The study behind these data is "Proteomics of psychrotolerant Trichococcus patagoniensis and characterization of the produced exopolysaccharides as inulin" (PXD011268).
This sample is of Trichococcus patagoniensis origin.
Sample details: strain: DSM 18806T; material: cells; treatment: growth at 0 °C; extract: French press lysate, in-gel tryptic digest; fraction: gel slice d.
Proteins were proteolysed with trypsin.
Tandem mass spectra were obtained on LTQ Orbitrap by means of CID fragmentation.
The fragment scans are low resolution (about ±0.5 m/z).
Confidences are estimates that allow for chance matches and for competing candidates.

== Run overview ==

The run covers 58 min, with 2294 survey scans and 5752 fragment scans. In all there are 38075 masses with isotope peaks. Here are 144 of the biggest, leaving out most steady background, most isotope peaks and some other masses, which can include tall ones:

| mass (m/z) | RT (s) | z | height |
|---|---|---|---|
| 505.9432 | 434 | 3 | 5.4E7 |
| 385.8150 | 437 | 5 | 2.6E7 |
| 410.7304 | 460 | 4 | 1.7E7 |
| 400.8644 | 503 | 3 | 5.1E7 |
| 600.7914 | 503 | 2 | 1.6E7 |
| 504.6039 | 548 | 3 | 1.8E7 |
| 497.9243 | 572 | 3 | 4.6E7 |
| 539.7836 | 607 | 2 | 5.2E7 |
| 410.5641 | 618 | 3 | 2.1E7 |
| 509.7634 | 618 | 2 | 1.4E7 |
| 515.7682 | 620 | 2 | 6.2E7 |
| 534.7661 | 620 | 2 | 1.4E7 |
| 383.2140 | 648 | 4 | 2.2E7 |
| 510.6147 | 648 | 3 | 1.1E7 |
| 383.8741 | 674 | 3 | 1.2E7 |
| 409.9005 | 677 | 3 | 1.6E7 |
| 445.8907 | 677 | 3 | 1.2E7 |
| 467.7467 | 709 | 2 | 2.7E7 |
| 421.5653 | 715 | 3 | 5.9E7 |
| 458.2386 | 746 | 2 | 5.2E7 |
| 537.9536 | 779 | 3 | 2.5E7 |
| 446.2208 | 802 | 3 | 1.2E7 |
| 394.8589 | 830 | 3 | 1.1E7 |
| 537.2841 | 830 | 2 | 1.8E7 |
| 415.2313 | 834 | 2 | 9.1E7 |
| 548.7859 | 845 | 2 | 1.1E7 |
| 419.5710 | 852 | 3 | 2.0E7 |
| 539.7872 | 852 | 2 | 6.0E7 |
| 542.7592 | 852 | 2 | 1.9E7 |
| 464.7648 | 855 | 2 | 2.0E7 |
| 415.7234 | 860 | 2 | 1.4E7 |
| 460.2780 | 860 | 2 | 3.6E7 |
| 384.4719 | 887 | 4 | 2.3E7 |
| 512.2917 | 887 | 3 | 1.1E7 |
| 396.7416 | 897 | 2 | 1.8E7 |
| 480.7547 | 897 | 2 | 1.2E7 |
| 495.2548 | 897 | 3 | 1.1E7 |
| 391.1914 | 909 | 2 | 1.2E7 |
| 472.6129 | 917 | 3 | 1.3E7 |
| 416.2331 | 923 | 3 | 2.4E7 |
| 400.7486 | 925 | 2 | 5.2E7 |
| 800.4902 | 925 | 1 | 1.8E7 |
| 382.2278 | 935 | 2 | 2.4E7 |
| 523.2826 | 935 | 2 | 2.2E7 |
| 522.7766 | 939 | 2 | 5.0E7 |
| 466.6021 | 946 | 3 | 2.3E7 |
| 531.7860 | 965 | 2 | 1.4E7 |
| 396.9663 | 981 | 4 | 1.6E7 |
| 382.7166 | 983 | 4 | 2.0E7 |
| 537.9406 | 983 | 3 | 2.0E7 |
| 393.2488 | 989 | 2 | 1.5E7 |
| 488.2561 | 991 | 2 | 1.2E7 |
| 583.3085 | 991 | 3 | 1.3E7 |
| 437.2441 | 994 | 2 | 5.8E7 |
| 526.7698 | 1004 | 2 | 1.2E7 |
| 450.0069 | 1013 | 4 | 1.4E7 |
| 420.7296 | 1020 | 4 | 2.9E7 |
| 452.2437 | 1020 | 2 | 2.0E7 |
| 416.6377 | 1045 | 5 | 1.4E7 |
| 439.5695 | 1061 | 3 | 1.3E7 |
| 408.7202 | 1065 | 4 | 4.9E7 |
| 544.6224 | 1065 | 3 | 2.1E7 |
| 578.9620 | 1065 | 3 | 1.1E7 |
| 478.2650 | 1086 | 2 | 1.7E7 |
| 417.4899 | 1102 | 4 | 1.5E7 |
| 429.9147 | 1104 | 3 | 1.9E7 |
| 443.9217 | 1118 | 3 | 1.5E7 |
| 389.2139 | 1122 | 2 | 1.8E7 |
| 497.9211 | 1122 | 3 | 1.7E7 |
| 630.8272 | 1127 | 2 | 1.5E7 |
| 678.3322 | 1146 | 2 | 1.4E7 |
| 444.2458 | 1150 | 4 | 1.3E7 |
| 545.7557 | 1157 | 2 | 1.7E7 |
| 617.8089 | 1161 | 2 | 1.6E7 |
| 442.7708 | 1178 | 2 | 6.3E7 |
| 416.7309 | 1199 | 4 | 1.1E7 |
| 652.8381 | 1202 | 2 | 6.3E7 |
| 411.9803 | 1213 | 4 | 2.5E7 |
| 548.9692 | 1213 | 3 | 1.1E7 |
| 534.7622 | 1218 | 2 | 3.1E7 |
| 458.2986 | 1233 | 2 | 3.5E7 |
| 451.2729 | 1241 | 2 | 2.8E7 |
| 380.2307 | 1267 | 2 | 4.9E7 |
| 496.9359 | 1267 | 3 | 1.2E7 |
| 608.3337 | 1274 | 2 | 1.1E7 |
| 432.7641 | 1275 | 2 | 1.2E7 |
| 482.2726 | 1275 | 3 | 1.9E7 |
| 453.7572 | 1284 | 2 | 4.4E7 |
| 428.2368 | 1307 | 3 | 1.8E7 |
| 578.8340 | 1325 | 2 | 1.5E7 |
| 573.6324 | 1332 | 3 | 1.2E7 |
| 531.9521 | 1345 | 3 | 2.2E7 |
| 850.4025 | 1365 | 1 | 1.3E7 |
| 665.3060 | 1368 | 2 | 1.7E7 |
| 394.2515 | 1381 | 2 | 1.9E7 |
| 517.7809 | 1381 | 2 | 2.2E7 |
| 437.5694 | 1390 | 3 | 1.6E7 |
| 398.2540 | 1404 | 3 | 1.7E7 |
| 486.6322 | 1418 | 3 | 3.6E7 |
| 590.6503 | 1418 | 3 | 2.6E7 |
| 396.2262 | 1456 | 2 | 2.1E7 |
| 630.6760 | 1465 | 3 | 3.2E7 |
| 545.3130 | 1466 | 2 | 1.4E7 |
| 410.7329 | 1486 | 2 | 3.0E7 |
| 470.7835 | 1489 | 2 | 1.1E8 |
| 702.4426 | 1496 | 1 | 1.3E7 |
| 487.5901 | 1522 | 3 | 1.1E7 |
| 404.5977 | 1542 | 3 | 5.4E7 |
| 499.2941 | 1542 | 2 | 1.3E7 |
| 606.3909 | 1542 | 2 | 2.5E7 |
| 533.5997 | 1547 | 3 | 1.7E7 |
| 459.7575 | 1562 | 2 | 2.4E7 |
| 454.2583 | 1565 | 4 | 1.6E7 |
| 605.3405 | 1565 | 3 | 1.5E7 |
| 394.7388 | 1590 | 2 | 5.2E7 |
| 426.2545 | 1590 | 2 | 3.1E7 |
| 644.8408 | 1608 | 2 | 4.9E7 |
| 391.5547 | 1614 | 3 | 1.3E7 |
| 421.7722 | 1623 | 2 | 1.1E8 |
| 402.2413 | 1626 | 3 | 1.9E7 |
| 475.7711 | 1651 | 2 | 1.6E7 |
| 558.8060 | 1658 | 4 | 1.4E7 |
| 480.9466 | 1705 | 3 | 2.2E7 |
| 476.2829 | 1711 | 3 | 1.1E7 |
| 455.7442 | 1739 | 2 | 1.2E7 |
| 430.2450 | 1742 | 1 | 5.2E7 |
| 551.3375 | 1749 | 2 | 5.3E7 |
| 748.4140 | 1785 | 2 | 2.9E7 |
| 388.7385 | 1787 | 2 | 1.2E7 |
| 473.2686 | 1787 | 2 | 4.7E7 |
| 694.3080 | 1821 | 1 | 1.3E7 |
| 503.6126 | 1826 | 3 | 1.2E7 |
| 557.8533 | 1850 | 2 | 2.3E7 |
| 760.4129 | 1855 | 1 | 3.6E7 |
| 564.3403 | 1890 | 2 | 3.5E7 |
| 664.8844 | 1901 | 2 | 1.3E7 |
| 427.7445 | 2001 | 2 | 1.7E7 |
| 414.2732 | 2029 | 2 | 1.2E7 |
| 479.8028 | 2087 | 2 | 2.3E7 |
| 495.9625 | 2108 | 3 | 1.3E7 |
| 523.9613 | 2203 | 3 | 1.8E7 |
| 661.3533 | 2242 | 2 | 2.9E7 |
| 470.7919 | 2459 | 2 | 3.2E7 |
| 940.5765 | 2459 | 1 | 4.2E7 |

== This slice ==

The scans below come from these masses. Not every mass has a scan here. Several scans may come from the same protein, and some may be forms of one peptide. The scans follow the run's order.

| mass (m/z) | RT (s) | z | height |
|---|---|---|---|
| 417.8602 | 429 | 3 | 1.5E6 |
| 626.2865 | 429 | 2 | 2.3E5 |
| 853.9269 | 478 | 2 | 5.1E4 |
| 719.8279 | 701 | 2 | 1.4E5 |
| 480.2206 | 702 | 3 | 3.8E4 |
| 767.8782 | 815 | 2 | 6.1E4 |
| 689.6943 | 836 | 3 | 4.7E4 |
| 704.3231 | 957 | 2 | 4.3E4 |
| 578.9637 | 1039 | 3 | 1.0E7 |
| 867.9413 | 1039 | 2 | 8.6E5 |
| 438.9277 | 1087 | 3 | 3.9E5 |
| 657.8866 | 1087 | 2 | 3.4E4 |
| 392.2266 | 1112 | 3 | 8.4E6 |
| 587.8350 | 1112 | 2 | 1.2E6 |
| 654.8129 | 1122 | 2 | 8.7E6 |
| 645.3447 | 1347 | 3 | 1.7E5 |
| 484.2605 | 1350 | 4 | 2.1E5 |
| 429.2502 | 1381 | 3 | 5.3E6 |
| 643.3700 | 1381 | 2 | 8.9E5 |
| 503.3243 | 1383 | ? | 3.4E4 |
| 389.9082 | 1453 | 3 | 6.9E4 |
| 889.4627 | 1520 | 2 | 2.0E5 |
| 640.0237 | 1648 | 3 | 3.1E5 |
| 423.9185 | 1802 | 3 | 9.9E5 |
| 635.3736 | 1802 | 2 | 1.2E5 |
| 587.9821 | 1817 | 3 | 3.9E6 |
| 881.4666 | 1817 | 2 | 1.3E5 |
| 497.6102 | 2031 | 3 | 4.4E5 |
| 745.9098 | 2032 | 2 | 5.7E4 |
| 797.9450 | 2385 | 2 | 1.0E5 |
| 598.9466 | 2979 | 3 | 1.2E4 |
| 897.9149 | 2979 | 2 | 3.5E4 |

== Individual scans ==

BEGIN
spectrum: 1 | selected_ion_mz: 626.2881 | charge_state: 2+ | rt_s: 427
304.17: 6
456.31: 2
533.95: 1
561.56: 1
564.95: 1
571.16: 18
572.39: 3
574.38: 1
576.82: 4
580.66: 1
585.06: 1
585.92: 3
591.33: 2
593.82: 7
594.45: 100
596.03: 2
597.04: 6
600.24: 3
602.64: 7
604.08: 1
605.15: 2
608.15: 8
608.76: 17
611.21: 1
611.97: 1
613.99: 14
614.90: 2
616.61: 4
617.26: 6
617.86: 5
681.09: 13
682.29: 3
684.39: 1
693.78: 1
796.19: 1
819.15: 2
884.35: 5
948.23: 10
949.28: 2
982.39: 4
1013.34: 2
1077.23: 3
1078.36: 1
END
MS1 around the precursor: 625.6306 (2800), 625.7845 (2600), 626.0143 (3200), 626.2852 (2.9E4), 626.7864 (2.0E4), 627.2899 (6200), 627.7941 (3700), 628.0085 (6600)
Peak annotations:
y2 +ER: 304.17
y5 +TM(ox)E: 681.09
y8 +GED: 982.39
b5: 571.16
b8 +TM(ox)E: 948.23
b9 +E: 1077.23
precursor-H2O^2: 617.26
y5 13C: 682.29
b8 13C: 949.28
b9 13C: 1078.36
Leading candidate: LRGEDTM(ox)EER (0.99)

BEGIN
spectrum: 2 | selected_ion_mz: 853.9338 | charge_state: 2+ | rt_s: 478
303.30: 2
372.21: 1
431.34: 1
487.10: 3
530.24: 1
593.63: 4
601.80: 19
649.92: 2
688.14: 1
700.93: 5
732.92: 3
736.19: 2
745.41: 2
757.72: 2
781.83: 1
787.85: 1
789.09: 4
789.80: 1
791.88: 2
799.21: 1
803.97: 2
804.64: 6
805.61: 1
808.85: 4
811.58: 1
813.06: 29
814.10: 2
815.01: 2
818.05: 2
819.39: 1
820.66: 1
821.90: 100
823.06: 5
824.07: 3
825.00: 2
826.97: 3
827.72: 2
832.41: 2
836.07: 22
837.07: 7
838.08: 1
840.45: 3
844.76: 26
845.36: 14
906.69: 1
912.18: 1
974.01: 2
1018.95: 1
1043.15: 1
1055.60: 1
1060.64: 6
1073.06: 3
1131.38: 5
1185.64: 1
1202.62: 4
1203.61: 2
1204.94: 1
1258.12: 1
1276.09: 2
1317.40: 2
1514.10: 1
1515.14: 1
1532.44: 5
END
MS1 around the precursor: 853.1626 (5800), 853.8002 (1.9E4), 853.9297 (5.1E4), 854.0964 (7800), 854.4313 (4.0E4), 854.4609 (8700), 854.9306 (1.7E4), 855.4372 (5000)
Peak annotations:
y2 +KR: 303.30
y7: 745.41
y8 +S: 832.41
y10 +NN: 1060.64
y11 +A: 1131.38
y12 +A: 1202.62
y12^2: 601.80
y14^2 +M(ox)D: 732.92
b15: 1532.44
b4-H2O: 487.10
precursor-H2O^2: 844.76
y12 13C: 1203.61
Leading candidate: EIM(ox)DAANNSGASVKKR (0.99)

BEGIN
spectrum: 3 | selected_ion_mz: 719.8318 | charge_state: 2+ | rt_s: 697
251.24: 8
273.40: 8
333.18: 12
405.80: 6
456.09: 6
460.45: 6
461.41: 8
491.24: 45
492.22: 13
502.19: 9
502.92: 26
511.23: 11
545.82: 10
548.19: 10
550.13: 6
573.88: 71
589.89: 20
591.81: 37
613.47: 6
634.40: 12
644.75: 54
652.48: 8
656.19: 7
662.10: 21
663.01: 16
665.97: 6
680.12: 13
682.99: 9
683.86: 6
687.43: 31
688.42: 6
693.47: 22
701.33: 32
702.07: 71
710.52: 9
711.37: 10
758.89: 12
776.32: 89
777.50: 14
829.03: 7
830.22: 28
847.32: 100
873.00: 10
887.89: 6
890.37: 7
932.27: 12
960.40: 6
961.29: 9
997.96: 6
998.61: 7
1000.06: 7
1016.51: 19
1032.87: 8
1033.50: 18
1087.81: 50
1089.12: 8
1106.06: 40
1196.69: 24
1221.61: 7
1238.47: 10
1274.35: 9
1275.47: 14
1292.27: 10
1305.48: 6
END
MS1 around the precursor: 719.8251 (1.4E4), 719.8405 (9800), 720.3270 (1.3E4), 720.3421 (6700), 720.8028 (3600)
Peak annotations:
y3 +SVK: 333.18
y5 +GA: 461.41
y6 +S: 548.19
y7 +N: 662.10
y8 +N: 776.32
y9 +A: 847.32
y11 +DA: 1033.50
b13: 1292.27
y9-NH3: 830.22
y12-H2O^2: 589.89
b4-H2O: 502.92
b9-H2O: 960.40
b9-NH3: 961.29
b13-H2O: 1274.35
b13-NH3: 1275.47
y8 13C: 777.50
Leading candidate: EIM(diox)DAANNSGASVK (0.90)

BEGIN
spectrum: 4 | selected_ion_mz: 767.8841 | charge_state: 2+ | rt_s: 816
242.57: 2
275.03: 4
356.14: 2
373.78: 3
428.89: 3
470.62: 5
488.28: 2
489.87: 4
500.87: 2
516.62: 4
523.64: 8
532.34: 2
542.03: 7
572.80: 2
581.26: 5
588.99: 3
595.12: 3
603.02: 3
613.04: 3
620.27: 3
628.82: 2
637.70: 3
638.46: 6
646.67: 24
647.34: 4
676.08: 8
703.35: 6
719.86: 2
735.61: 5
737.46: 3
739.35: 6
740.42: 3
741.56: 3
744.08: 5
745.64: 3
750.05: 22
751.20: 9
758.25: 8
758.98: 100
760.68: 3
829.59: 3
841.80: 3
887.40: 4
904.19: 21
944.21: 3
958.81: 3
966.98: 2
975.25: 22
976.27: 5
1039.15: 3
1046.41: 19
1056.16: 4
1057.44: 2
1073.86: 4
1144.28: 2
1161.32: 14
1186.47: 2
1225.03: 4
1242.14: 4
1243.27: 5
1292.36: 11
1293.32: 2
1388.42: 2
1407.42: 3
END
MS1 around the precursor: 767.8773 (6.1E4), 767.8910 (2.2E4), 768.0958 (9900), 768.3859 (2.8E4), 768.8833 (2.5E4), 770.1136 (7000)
Peak annotations:
y2 +KK: 275.03
y6: 588.99
y7 +S: 676.08
y9 +NN: 904.19
y10 +A: 975.25
y11 +A: 1046.41
y11^2: 523.64
y13 +MD: 1292.36
y13^2: 646.67
b5-H2O: 542.03
b6-H2O: 613.04
b11-H2O: 1056.16
b13-NH3: 1243.27
a6: 603.02
y12 or b12: 1161.32
precursor-H2O^2: 758.98
y10 13C: 976.27
y13 13C: 1293.32
Leading candidate: EIMDAANNSGASVKK (0.99)

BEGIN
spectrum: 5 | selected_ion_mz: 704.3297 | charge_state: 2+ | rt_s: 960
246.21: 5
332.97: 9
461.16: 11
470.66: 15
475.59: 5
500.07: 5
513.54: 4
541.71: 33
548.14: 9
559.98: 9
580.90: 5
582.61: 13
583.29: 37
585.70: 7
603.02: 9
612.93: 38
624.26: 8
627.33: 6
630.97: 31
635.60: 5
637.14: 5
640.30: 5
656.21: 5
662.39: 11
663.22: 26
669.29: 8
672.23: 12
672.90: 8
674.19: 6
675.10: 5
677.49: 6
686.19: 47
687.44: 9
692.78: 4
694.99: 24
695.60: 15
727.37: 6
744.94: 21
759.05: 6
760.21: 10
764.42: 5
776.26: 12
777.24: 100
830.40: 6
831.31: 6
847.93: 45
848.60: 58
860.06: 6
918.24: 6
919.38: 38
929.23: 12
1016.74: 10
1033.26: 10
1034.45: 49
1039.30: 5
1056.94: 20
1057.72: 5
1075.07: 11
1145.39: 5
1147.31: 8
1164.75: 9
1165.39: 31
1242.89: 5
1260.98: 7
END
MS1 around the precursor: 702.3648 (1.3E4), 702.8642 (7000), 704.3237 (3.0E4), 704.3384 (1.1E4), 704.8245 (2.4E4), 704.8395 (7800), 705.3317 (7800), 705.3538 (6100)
Against scan 3, the neutral mass is about 31.00 Da lighter. The peaks in common include scan 3's y3, y5 and y6.
Peak annotations:
y2 +VK: 246.21
y3 +S: 332.97
y5 +GA: 461.16
y6 +S: 548.14
y7 +N(deam): 663.22
y8 +N: 777.24
y9 +A: 848.60
y10 +A: 919.38
y11 +D: 1034.45
y12 +M: 1165.39
y12^2: 583.29
b5: 559.98
b6 +A: 630.97
b8 +NN(deam): 860.06
b11 +SGA: 1075.07
y8-NH3: 760.21
y9-H2O: 830.40
y9-NH3: 831.31
y12-H2O: 1147.31
b7-H2O: 727.37
b9-H2O: 929.23
b12-NH3: 1145.39
a6: 603.02
precursor-H2O^2: 694.99
Leading candidate: EIMDAANN(deam)SGASVK (0.95)

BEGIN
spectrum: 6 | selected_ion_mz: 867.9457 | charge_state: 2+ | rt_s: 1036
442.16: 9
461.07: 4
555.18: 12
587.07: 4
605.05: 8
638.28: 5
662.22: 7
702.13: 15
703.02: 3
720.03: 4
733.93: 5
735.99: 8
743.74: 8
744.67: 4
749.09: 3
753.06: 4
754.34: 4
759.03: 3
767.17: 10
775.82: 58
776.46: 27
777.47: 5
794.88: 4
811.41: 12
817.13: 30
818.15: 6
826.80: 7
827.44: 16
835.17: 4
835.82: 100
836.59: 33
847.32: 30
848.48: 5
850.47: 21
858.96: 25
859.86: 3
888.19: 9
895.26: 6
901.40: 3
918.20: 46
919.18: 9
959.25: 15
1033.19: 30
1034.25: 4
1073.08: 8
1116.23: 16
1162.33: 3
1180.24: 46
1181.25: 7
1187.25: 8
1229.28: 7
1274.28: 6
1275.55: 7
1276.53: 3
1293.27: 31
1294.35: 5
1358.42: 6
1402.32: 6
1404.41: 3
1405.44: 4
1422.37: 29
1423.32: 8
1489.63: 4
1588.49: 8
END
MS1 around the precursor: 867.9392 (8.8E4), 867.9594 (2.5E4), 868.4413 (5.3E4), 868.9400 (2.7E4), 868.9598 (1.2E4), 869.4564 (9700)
Compared with scan 3, this peptide measures about 296.23 Da heavier. Shared peaks include scan 3's y5, y7, y9 and y11. Shifted by that mass: scan 3's b13 to 1588.49 (b16 here).
Peak annotations:
y5: 461.07
y7 +NS: 662.22
y9 +AN: 847.32
y10 +A: 918.20
y11 +D: 1033.19
y12 +M(ox): 1180.24
y13 +I: 1293.27
y14 +E: 1422.37
y15^2 +K: 775.82
y16^2 +A: 811.41
b4: 442.16
b5 +I: 555.18
b6 +M(ox): 702.13
b7 +D: 817.13
b8 +A: 888.19
b9 +A: 959.25
b11 +NN: 1187.25
b12 +S: 1274.28
b14 +GA: 1402.32
b16 +SV: 1588.49
y8-NH3: 759.03
y12-H2O: 1162.33
y14-H2O: 1404.41
y14-NH3: 1405.44
precursor-H2O^2: 858.96
b6 13C: 703.02
b7 13C: 818.15
y9 13C: 848.48
y10 13C: 919.18
y11 13C: 1034.25
y12 13C: 1181.25
y13 13C: 1294.35
y14 13C: 1423.32
Leading candidate: LAKEIM(ox)DAANNSGASVK (0.99)

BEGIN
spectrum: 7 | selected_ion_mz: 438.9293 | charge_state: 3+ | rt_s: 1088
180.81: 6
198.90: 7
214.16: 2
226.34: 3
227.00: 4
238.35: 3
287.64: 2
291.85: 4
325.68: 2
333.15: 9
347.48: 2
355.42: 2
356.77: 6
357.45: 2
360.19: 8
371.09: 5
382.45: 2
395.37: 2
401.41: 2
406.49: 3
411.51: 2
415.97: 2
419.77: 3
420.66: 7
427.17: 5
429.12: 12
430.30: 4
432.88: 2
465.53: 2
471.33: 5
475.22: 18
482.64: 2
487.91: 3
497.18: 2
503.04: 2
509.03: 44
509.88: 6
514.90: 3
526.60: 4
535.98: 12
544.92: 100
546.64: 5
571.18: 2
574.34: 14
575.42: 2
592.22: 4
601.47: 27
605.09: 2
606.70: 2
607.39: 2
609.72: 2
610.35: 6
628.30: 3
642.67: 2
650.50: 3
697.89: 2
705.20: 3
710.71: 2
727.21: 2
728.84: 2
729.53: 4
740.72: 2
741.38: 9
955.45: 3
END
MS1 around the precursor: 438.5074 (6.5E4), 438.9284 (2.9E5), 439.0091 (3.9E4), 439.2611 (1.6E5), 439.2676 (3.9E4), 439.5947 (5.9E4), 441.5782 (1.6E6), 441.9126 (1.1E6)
Peak annotations:
y3 +GKR: 360.19
y4 +D: 475.22
y5 +V: 574.34
y8^2 +RIM: 487.91
y9^2 +N: 544.92
y10^2 +I: 601.47
b4: 497.18
b5 +I: 610.35
b6 +M: 741.38
b8 +VD: 955.45
y9-H2O^2: 535.98
y5 13C: 575.42
Leading candidate: LINRIMVDGKR (0.99)

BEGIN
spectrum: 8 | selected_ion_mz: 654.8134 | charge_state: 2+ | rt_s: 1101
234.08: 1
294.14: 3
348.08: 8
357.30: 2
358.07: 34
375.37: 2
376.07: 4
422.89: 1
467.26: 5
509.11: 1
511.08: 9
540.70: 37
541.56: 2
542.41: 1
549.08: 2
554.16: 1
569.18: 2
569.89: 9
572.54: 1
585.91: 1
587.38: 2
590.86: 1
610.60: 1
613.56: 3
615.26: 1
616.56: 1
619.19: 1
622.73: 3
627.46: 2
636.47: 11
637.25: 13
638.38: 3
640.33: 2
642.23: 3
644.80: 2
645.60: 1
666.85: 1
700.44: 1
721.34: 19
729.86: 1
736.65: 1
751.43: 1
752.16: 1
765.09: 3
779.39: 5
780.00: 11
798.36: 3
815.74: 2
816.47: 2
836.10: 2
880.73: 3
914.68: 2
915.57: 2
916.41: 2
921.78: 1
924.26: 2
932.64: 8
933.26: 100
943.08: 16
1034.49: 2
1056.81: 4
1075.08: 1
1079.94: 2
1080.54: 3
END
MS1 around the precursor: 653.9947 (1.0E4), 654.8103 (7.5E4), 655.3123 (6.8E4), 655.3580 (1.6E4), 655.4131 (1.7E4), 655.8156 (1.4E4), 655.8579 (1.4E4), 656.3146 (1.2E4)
Peak annotations:
y4: 511.08
y6 +PI: 721.34
y8 +PD: 933.26
y8^2: 467.26
y9 +M(ox): 1080.54
y9^2: 540.70
b3 +EVM(ox): 376.07
b7: 798.36
y8-NH3: 916.41
b3-H2O: 358.07
y3 or a3: 348.08
Leading candidate: EVM(ox)PDPIYNSK (0.99)

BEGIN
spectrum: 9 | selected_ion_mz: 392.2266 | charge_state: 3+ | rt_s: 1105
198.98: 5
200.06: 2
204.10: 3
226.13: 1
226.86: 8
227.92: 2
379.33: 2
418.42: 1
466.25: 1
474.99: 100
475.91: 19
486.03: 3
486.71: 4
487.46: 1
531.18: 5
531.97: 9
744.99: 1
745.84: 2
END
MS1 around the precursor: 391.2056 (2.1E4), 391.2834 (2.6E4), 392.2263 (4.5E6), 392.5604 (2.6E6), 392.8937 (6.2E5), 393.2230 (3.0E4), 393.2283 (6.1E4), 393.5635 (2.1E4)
Peak annotations:
y2 +GK: 204.10
y8^2: 474.99
y9^2 +I: 531.18
b6^2: 379.33
b8^2 +VD: 486.71
a2: 198.98
Leading candidate: LINRIM(ox)VDGK (0.90)

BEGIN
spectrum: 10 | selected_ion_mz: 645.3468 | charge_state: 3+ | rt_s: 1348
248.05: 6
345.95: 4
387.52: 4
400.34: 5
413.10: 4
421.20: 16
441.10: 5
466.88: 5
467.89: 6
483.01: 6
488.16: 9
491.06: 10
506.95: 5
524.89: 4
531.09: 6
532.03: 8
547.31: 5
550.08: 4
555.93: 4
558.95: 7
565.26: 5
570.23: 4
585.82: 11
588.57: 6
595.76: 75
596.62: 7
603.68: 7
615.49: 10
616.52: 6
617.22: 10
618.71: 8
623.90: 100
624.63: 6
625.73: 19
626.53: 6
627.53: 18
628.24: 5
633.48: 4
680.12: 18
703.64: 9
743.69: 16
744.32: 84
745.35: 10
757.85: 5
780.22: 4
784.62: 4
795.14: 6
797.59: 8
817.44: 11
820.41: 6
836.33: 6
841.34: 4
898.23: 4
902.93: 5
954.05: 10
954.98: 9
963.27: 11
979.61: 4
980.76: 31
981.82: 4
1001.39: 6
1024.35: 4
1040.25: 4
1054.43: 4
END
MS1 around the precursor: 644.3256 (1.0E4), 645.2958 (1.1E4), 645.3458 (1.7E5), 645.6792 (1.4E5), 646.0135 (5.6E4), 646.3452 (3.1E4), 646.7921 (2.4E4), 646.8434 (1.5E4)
Peak annotations:
y4: 488.16
y6 +SK: 703.64
y7 +N: 817.44
y8 +Y: 980.76
y8^2: 491.06
y9^2 +I: 547.31
y10^2 +P: 595.76
b4: 532.03
b6 +PD: 744.32
b7 +P: 841.34
b7^2: 421.20
b6 13C: 745.35
y8 13C: 981.82
Leading candidate: REVM(ox)PDPIYNSKLVTR (0.99)

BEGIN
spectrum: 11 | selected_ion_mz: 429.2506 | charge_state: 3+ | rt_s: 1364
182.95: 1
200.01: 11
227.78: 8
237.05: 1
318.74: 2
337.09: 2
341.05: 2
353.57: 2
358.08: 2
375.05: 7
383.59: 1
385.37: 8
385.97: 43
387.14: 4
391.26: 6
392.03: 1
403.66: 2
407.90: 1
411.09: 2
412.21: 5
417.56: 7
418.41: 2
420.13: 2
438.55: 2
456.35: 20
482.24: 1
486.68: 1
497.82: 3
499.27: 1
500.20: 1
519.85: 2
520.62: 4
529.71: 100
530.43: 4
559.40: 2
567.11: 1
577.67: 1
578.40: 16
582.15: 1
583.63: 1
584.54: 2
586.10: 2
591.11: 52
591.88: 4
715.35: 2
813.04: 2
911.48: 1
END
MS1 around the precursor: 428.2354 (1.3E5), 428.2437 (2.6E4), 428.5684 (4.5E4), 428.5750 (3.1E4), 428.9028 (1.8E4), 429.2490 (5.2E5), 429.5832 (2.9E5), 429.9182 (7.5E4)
Peak annotations:
y9^2: 529.71
y10^3 +I: 391.26
b3 +NIM(ox): 375.05
a2: 200.01
y8^2 or y4-NH3: 456.35
Leading candidate: NIM(ox)PVLEVKAR (0.99)

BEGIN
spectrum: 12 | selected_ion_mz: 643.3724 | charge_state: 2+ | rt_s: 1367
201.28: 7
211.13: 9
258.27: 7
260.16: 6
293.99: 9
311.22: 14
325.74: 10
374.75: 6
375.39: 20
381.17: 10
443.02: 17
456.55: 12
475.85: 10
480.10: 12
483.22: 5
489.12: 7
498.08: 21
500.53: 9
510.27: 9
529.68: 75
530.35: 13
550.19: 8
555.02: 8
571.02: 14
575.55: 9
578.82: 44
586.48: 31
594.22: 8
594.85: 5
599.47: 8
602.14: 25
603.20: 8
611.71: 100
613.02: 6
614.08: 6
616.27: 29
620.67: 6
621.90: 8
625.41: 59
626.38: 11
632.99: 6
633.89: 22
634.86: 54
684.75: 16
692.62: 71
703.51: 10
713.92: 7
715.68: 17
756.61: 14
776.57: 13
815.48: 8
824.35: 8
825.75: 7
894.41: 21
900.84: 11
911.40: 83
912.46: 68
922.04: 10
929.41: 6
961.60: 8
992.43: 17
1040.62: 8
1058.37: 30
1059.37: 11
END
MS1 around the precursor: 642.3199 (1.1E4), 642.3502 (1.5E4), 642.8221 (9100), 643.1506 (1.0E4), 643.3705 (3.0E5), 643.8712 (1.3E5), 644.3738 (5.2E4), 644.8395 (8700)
Peak annotations:
y5: 602.14
y8 +PVL: 911.40
y9 +M(ox): 1058.37
y9^2: 529.68
y10^2 +I: 586.48
b5: 571.02
b9: 1040.62
b2-NH3: 211.13
b8-H2O or y8-NH3: 894.41
y5 13C: 603.20
y9 13C: 1059.37
Leading candidate: NIM(ox)PVLEVKAR (0.98)

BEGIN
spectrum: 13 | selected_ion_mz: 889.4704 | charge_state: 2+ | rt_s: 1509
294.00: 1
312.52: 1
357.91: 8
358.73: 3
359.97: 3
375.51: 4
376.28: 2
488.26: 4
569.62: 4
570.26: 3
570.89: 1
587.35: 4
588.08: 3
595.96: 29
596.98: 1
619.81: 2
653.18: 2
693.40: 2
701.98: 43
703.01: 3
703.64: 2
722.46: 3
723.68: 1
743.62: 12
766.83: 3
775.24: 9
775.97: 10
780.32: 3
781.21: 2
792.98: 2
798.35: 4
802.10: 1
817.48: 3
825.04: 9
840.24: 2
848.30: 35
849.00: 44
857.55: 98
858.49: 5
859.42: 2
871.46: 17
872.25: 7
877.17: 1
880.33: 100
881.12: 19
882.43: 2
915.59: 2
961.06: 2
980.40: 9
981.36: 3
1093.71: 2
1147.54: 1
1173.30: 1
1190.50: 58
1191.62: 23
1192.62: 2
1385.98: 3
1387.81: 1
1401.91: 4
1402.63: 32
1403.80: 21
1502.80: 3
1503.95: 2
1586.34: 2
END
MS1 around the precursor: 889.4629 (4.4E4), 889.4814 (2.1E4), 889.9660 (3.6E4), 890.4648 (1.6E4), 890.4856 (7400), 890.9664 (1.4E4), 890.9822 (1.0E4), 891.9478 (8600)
Against scan 10, this peptide measures about 156.09 Da lighter. Recurring here: that scan's y4, y7, y8 and y10^2. Moved by the same mass: that scan's b6 to 588.08 (b5 here).
Peak annotations:
y4: 488.26
y7 +NSK: 817.48
y8 +Y: 980.40
y10 +PI: 1190.50
y10^2: 595.96
y11^2 +D: 653.18
y12 +P: 1402.63
y12^2: 701.98
y13^2 +M(ox): 775.24
y14^2 +V: 825.04
b5: 588.08
b7 +PI: 798.35
b13: 1502.80
b5-H2O: 570.26
b7-H2O: 780.32
precursor-H2O^2: 880.33
y8 13C: 981.36
y10 13C: 1191.62
y12 13C: 1403.80
b13 13C: 1503.95
Leading candidate: EVM(ox)PDPIYNSKLVTR (0.99)

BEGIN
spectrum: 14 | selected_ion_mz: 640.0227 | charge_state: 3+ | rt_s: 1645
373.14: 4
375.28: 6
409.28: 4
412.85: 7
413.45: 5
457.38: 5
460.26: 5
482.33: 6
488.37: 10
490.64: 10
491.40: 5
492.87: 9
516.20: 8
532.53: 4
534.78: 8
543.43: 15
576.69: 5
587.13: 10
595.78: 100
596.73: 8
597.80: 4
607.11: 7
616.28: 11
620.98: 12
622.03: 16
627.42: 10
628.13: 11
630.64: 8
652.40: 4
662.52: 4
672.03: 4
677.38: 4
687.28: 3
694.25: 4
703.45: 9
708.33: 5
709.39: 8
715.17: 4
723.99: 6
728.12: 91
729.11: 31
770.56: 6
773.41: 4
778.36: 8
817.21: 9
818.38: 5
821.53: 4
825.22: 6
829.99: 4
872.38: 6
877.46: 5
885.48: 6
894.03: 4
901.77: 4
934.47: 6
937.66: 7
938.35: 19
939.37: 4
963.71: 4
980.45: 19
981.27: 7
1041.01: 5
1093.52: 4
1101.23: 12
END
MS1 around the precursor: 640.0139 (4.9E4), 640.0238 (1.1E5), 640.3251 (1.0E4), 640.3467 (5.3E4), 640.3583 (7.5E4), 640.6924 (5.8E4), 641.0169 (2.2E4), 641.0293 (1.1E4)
Against scan 10, the neutral mass is about 15.97 Da lighter. The peaks in common include scan 10's y4, y6, y8, y8^2 and y10^2. Shifted by that mass: scan 10's b4 to 516.20, b6 to 728.12, b7 to 825.22.
Peak annotations:
y4: 488.37
y5 +K: 616.28
y6 +S: 703.45
y8 +YN: 980.45
y8^2: 490.64
y9 +I: 1093.52
y10^2 +P: 595.78
b4: 516.20
b6 +PD: 728.12
b7 +P: 825.22
b8 +I: 938.35
b9 +Y: 1101.23
y7 or y14^2: 817.21
b6 13C: 729.11
b8 13C: 939.37
y8 13C: 981.27
Leading candidate: REVMPDPIYNSKLVTR (0.90)

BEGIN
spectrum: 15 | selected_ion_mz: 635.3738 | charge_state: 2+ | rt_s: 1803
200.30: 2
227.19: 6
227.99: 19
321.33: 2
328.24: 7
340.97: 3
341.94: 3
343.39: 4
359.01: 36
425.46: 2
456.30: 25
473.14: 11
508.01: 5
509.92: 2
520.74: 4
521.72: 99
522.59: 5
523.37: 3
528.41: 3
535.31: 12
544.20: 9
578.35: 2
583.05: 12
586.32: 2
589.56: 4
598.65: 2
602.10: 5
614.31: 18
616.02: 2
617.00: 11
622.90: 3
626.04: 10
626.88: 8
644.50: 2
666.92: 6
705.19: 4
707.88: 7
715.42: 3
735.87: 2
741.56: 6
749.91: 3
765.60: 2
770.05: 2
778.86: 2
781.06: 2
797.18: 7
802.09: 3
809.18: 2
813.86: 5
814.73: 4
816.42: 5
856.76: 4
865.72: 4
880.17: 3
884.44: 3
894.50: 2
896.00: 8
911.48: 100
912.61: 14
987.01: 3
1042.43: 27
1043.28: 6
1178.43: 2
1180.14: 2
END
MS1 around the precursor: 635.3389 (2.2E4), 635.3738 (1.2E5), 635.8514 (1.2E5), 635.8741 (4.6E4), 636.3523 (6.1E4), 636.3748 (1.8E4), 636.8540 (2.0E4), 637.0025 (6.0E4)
Relative to scan 12, the neutral mass is about 16.00 Da lighter. The peaks in common include that scan's y5 and y8. Shifted by that mass, divided by the ion's charge: scan 12's y9 to 1042.43, y9^2 to 521.72, y10^2 to 578.35.
Peak annotations:
y4: 473.14
y5 +E: 602.10
y6 +L: 715.42
y8 +PV: 911.48
y9 +M: 1042.43
y9^2: 521.72
y10^2 +I: 578.35
b2 +NI: 227.99
b3 +M: 359.01
b3-H2O: 340.97
b3-NH3: 341.94
y8^2 or b4: 456.30
precursor-H2O^2: 626.04
y8 13C: 912.61
y9 13C: 1043.28
Leading candidate: NIMPVLEVKAR (0.99)

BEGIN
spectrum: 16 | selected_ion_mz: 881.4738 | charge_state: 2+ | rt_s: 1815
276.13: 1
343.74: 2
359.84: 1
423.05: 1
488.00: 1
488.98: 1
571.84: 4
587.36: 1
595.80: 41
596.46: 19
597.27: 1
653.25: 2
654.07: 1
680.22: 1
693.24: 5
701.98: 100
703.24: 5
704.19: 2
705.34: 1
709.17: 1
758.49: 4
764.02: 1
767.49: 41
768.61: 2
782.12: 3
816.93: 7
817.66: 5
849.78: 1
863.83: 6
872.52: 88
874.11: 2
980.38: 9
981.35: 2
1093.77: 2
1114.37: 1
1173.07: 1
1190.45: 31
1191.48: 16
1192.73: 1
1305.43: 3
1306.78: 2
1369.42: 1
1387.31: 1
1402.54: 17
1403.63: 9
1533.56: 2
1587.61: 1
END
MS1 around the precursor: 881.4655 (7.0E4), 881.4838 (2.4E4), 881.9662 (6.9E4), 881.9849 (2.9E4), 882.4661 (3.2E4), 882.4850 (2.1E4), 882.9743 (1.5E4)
Compared with scan 13, this peptide measures about 15.99 Da lighter. Shared peaks include that scan's y8, y10, y10^2, y12 and y12^2. Moved by the same mass, divided by the ion's charge: that scan's b5 to 571.84, b7 to 782.12, y13^2 to 767.49, y14^2 to 816.93.
Peak annotations:
y6: 703.24
y8 +YN: 980.38
y10 +PI: 1190.45
y10^2: 595.80
y11 +D: 1305.43
y12 +P: 1402.54
y12^2: 701.98
y13 +M: 1533.56
y13^2: 767.49
y14^2 +V: 816.93
b5: 571.84
b7 +PI: 782.12
b14: 1587.61
b12-H2O: 1369.42
precursor-H2O^2: 872.52
y6 13C: 704.19
y8 13C: 981.35
y10 13C: 1191.48
y12 13C: 1403.63
Leading candidate: EVMPDPIYNSKLVTR (0.99)

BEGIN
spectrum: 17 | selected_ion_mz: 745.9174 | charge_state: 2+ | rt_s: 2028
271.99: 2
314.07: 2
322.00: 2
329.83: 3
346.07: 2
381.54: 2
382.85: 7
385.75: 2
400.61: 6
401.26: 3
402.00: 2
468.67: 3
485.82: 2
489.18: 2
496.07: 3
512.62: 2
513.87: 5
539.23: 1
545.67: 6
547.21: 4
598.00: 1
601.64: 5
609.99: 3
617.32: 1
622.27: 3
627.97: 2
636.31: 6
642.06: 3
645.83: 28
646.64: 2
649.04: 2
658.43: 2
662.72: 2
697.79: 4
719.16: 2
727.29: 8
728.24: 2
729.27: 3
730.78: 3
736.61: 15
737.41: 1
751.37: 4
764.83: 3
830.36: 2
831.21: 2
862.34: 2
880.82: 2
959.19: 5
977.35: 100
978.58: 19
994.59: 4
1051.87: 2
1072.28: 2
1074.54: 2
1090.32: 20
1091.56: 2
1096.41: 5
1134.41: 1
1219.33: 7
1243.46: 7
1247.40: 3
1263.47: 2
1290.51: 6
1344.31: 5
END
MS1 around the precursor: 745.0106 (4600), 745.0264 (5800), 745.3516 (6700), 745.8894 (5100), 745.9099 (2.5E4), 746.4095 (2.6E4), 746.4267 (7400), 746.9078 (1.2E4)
Peak annotations:
y5: 636.31
y6 +D: 751.37
y8 +PE: 977.35
y9 +L: 1090.32
y9^2: 545.67
y11 +AE: 1290.51
y11^2: 645.83
b10: 1096.41
b11 +F: 1243.46
b5-H2O: 496.07
precursor-H2O^2: 736.61
Leading candidate: SLAELPEDKLFTK (0.99)

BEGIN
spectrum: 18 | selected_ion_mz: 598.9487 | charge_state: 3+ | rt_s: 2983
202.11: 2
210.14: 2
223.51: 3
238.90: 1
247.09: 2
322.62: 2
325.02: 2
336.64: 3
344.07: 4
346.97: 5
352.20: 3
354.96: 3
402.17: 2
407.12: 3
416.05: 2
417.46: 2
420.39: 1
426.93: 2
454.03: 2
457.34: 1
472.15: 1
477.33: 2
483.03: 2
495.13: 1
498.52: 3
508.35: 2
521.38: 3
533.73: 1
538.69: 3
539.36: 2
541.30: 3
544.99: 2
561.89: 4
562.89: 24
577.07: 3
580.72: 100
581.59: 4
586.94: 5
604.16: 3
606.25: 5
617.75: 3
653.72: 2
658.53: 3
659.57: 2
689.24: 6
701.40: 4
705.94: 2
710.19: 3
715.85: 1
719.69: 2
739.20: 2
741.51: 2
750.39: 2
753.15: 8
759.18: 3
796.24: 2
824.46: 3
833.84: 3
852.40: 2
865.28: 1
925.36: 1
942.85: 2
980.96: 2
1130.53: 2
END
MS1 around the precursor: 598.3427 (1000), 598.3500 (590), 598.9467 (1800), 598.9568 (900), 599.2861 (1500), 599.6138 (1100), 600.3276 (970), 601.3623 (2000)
Peak annotations:
y4: 477.33
y5 +E: 606.25
y6 +F: 753.15
b6: 604.16
b7 +P: 701.40
Leading candidate: ESTGNDPLEVFEQAMK (0.90)

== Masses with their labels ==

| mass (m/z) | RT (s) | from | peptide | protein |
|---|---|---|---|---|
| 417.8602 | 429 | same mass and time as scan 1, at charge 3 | LRGEDTM(ox)EER | rpsG |
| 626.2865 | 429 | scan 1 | LRGEDTM(ox)EER | rpsG |
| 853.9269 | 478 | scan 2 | EIM(ox)DAANNSGASVKKR | rpsG |
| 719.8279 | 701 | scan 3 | EIM(diox)DAANNSGASVK | rpsG |
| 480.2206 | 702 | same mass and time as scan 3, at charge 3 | EIM(diox)DAANNSGASVK | rpsG |
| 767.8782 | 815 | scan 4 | EIMDAANNSGASVKK | rpsG |
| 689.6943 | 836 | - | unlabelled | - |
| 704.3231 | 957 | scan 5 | EIMDAANN(deam)SGASVK | rpsG |
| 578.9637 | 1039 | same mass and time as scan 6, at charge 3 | LAKEIM(ox)DAANNSGASVK | rpsG |
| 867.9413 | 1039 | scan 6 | LAKEIM(ox)DAANNSGASVK | rpsG |
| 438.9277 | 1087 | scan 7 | LINRIMVDGKR | rpsG |
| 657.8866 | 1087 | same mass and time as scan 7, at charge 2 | LINRIMVDGKR | rpsG |
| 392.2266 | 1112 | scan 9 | LINRIM(ox)VDGK | rpsG |
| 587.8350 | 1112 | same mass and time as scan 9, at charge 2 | LINRIM(ox)VDGK | rpsG |
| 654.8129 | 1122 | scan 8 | EVM(ox)PDPIYNSK | rpsG |
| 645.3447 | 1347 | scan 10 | REVM(ox)PDPIYNSKLVTR | rpsG |
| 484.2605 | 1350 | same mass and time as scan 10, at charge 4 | REVM(ox)PDPIYNSKLVTR | rpsG |
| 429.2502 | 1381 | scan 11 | NIM(ox)PVLEVKAR | rpsG |
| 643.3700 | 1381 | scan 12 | NIM(ox)PVLEVKAR | rpsG |
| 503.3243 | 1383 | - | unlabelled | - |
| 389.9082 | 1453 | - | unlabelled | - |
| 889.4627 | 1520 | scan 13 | EVM(ox)PDPIYNSKLVTR | rpsG |
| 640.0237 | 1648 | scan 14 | REVMPDPIYNSKLVTR | rpsG |
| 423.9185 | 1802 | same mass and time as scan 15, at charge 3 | NIMPVLEVKAR | rpsG |
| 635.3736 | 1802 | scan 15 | NIMPVLEVKAR | rpsG |
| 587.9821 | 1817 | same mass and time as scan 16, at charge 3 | EVMPDPIYNSKLVTR | rpsG |
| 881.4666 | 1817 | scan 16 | EVMPDPIYNSKLVTR | rpsG |
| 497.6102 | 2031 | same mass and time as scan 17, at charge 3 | SLAELPEDKLFTK | Sugar-phosphatase (A0A2T5IF16) |
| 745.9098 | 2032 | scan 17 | SLAELPEDKLFTK | Sugar-phosphatase (A0A2T5IF16) |
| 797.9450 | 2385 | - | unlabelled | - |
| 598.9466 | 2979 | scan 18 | ESTGNDPLEVFEQAMK | rpsG |
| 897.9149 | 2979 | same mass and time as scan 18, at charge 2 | ESTGNDPLEVFEQAMK | rpsG |

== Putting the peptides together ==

- Scans 1, 2, 3, 4, 5, 6, 7, 8, 9, 10, 11, 12, 13, 14, 15, 16 and 18: 12 peptides of Small ribosomal subunit protein uS7 (rpsG, A0A2T5IPA7). These scans cover residues 10-36, 52-78 and 110-138 of its 156 residues.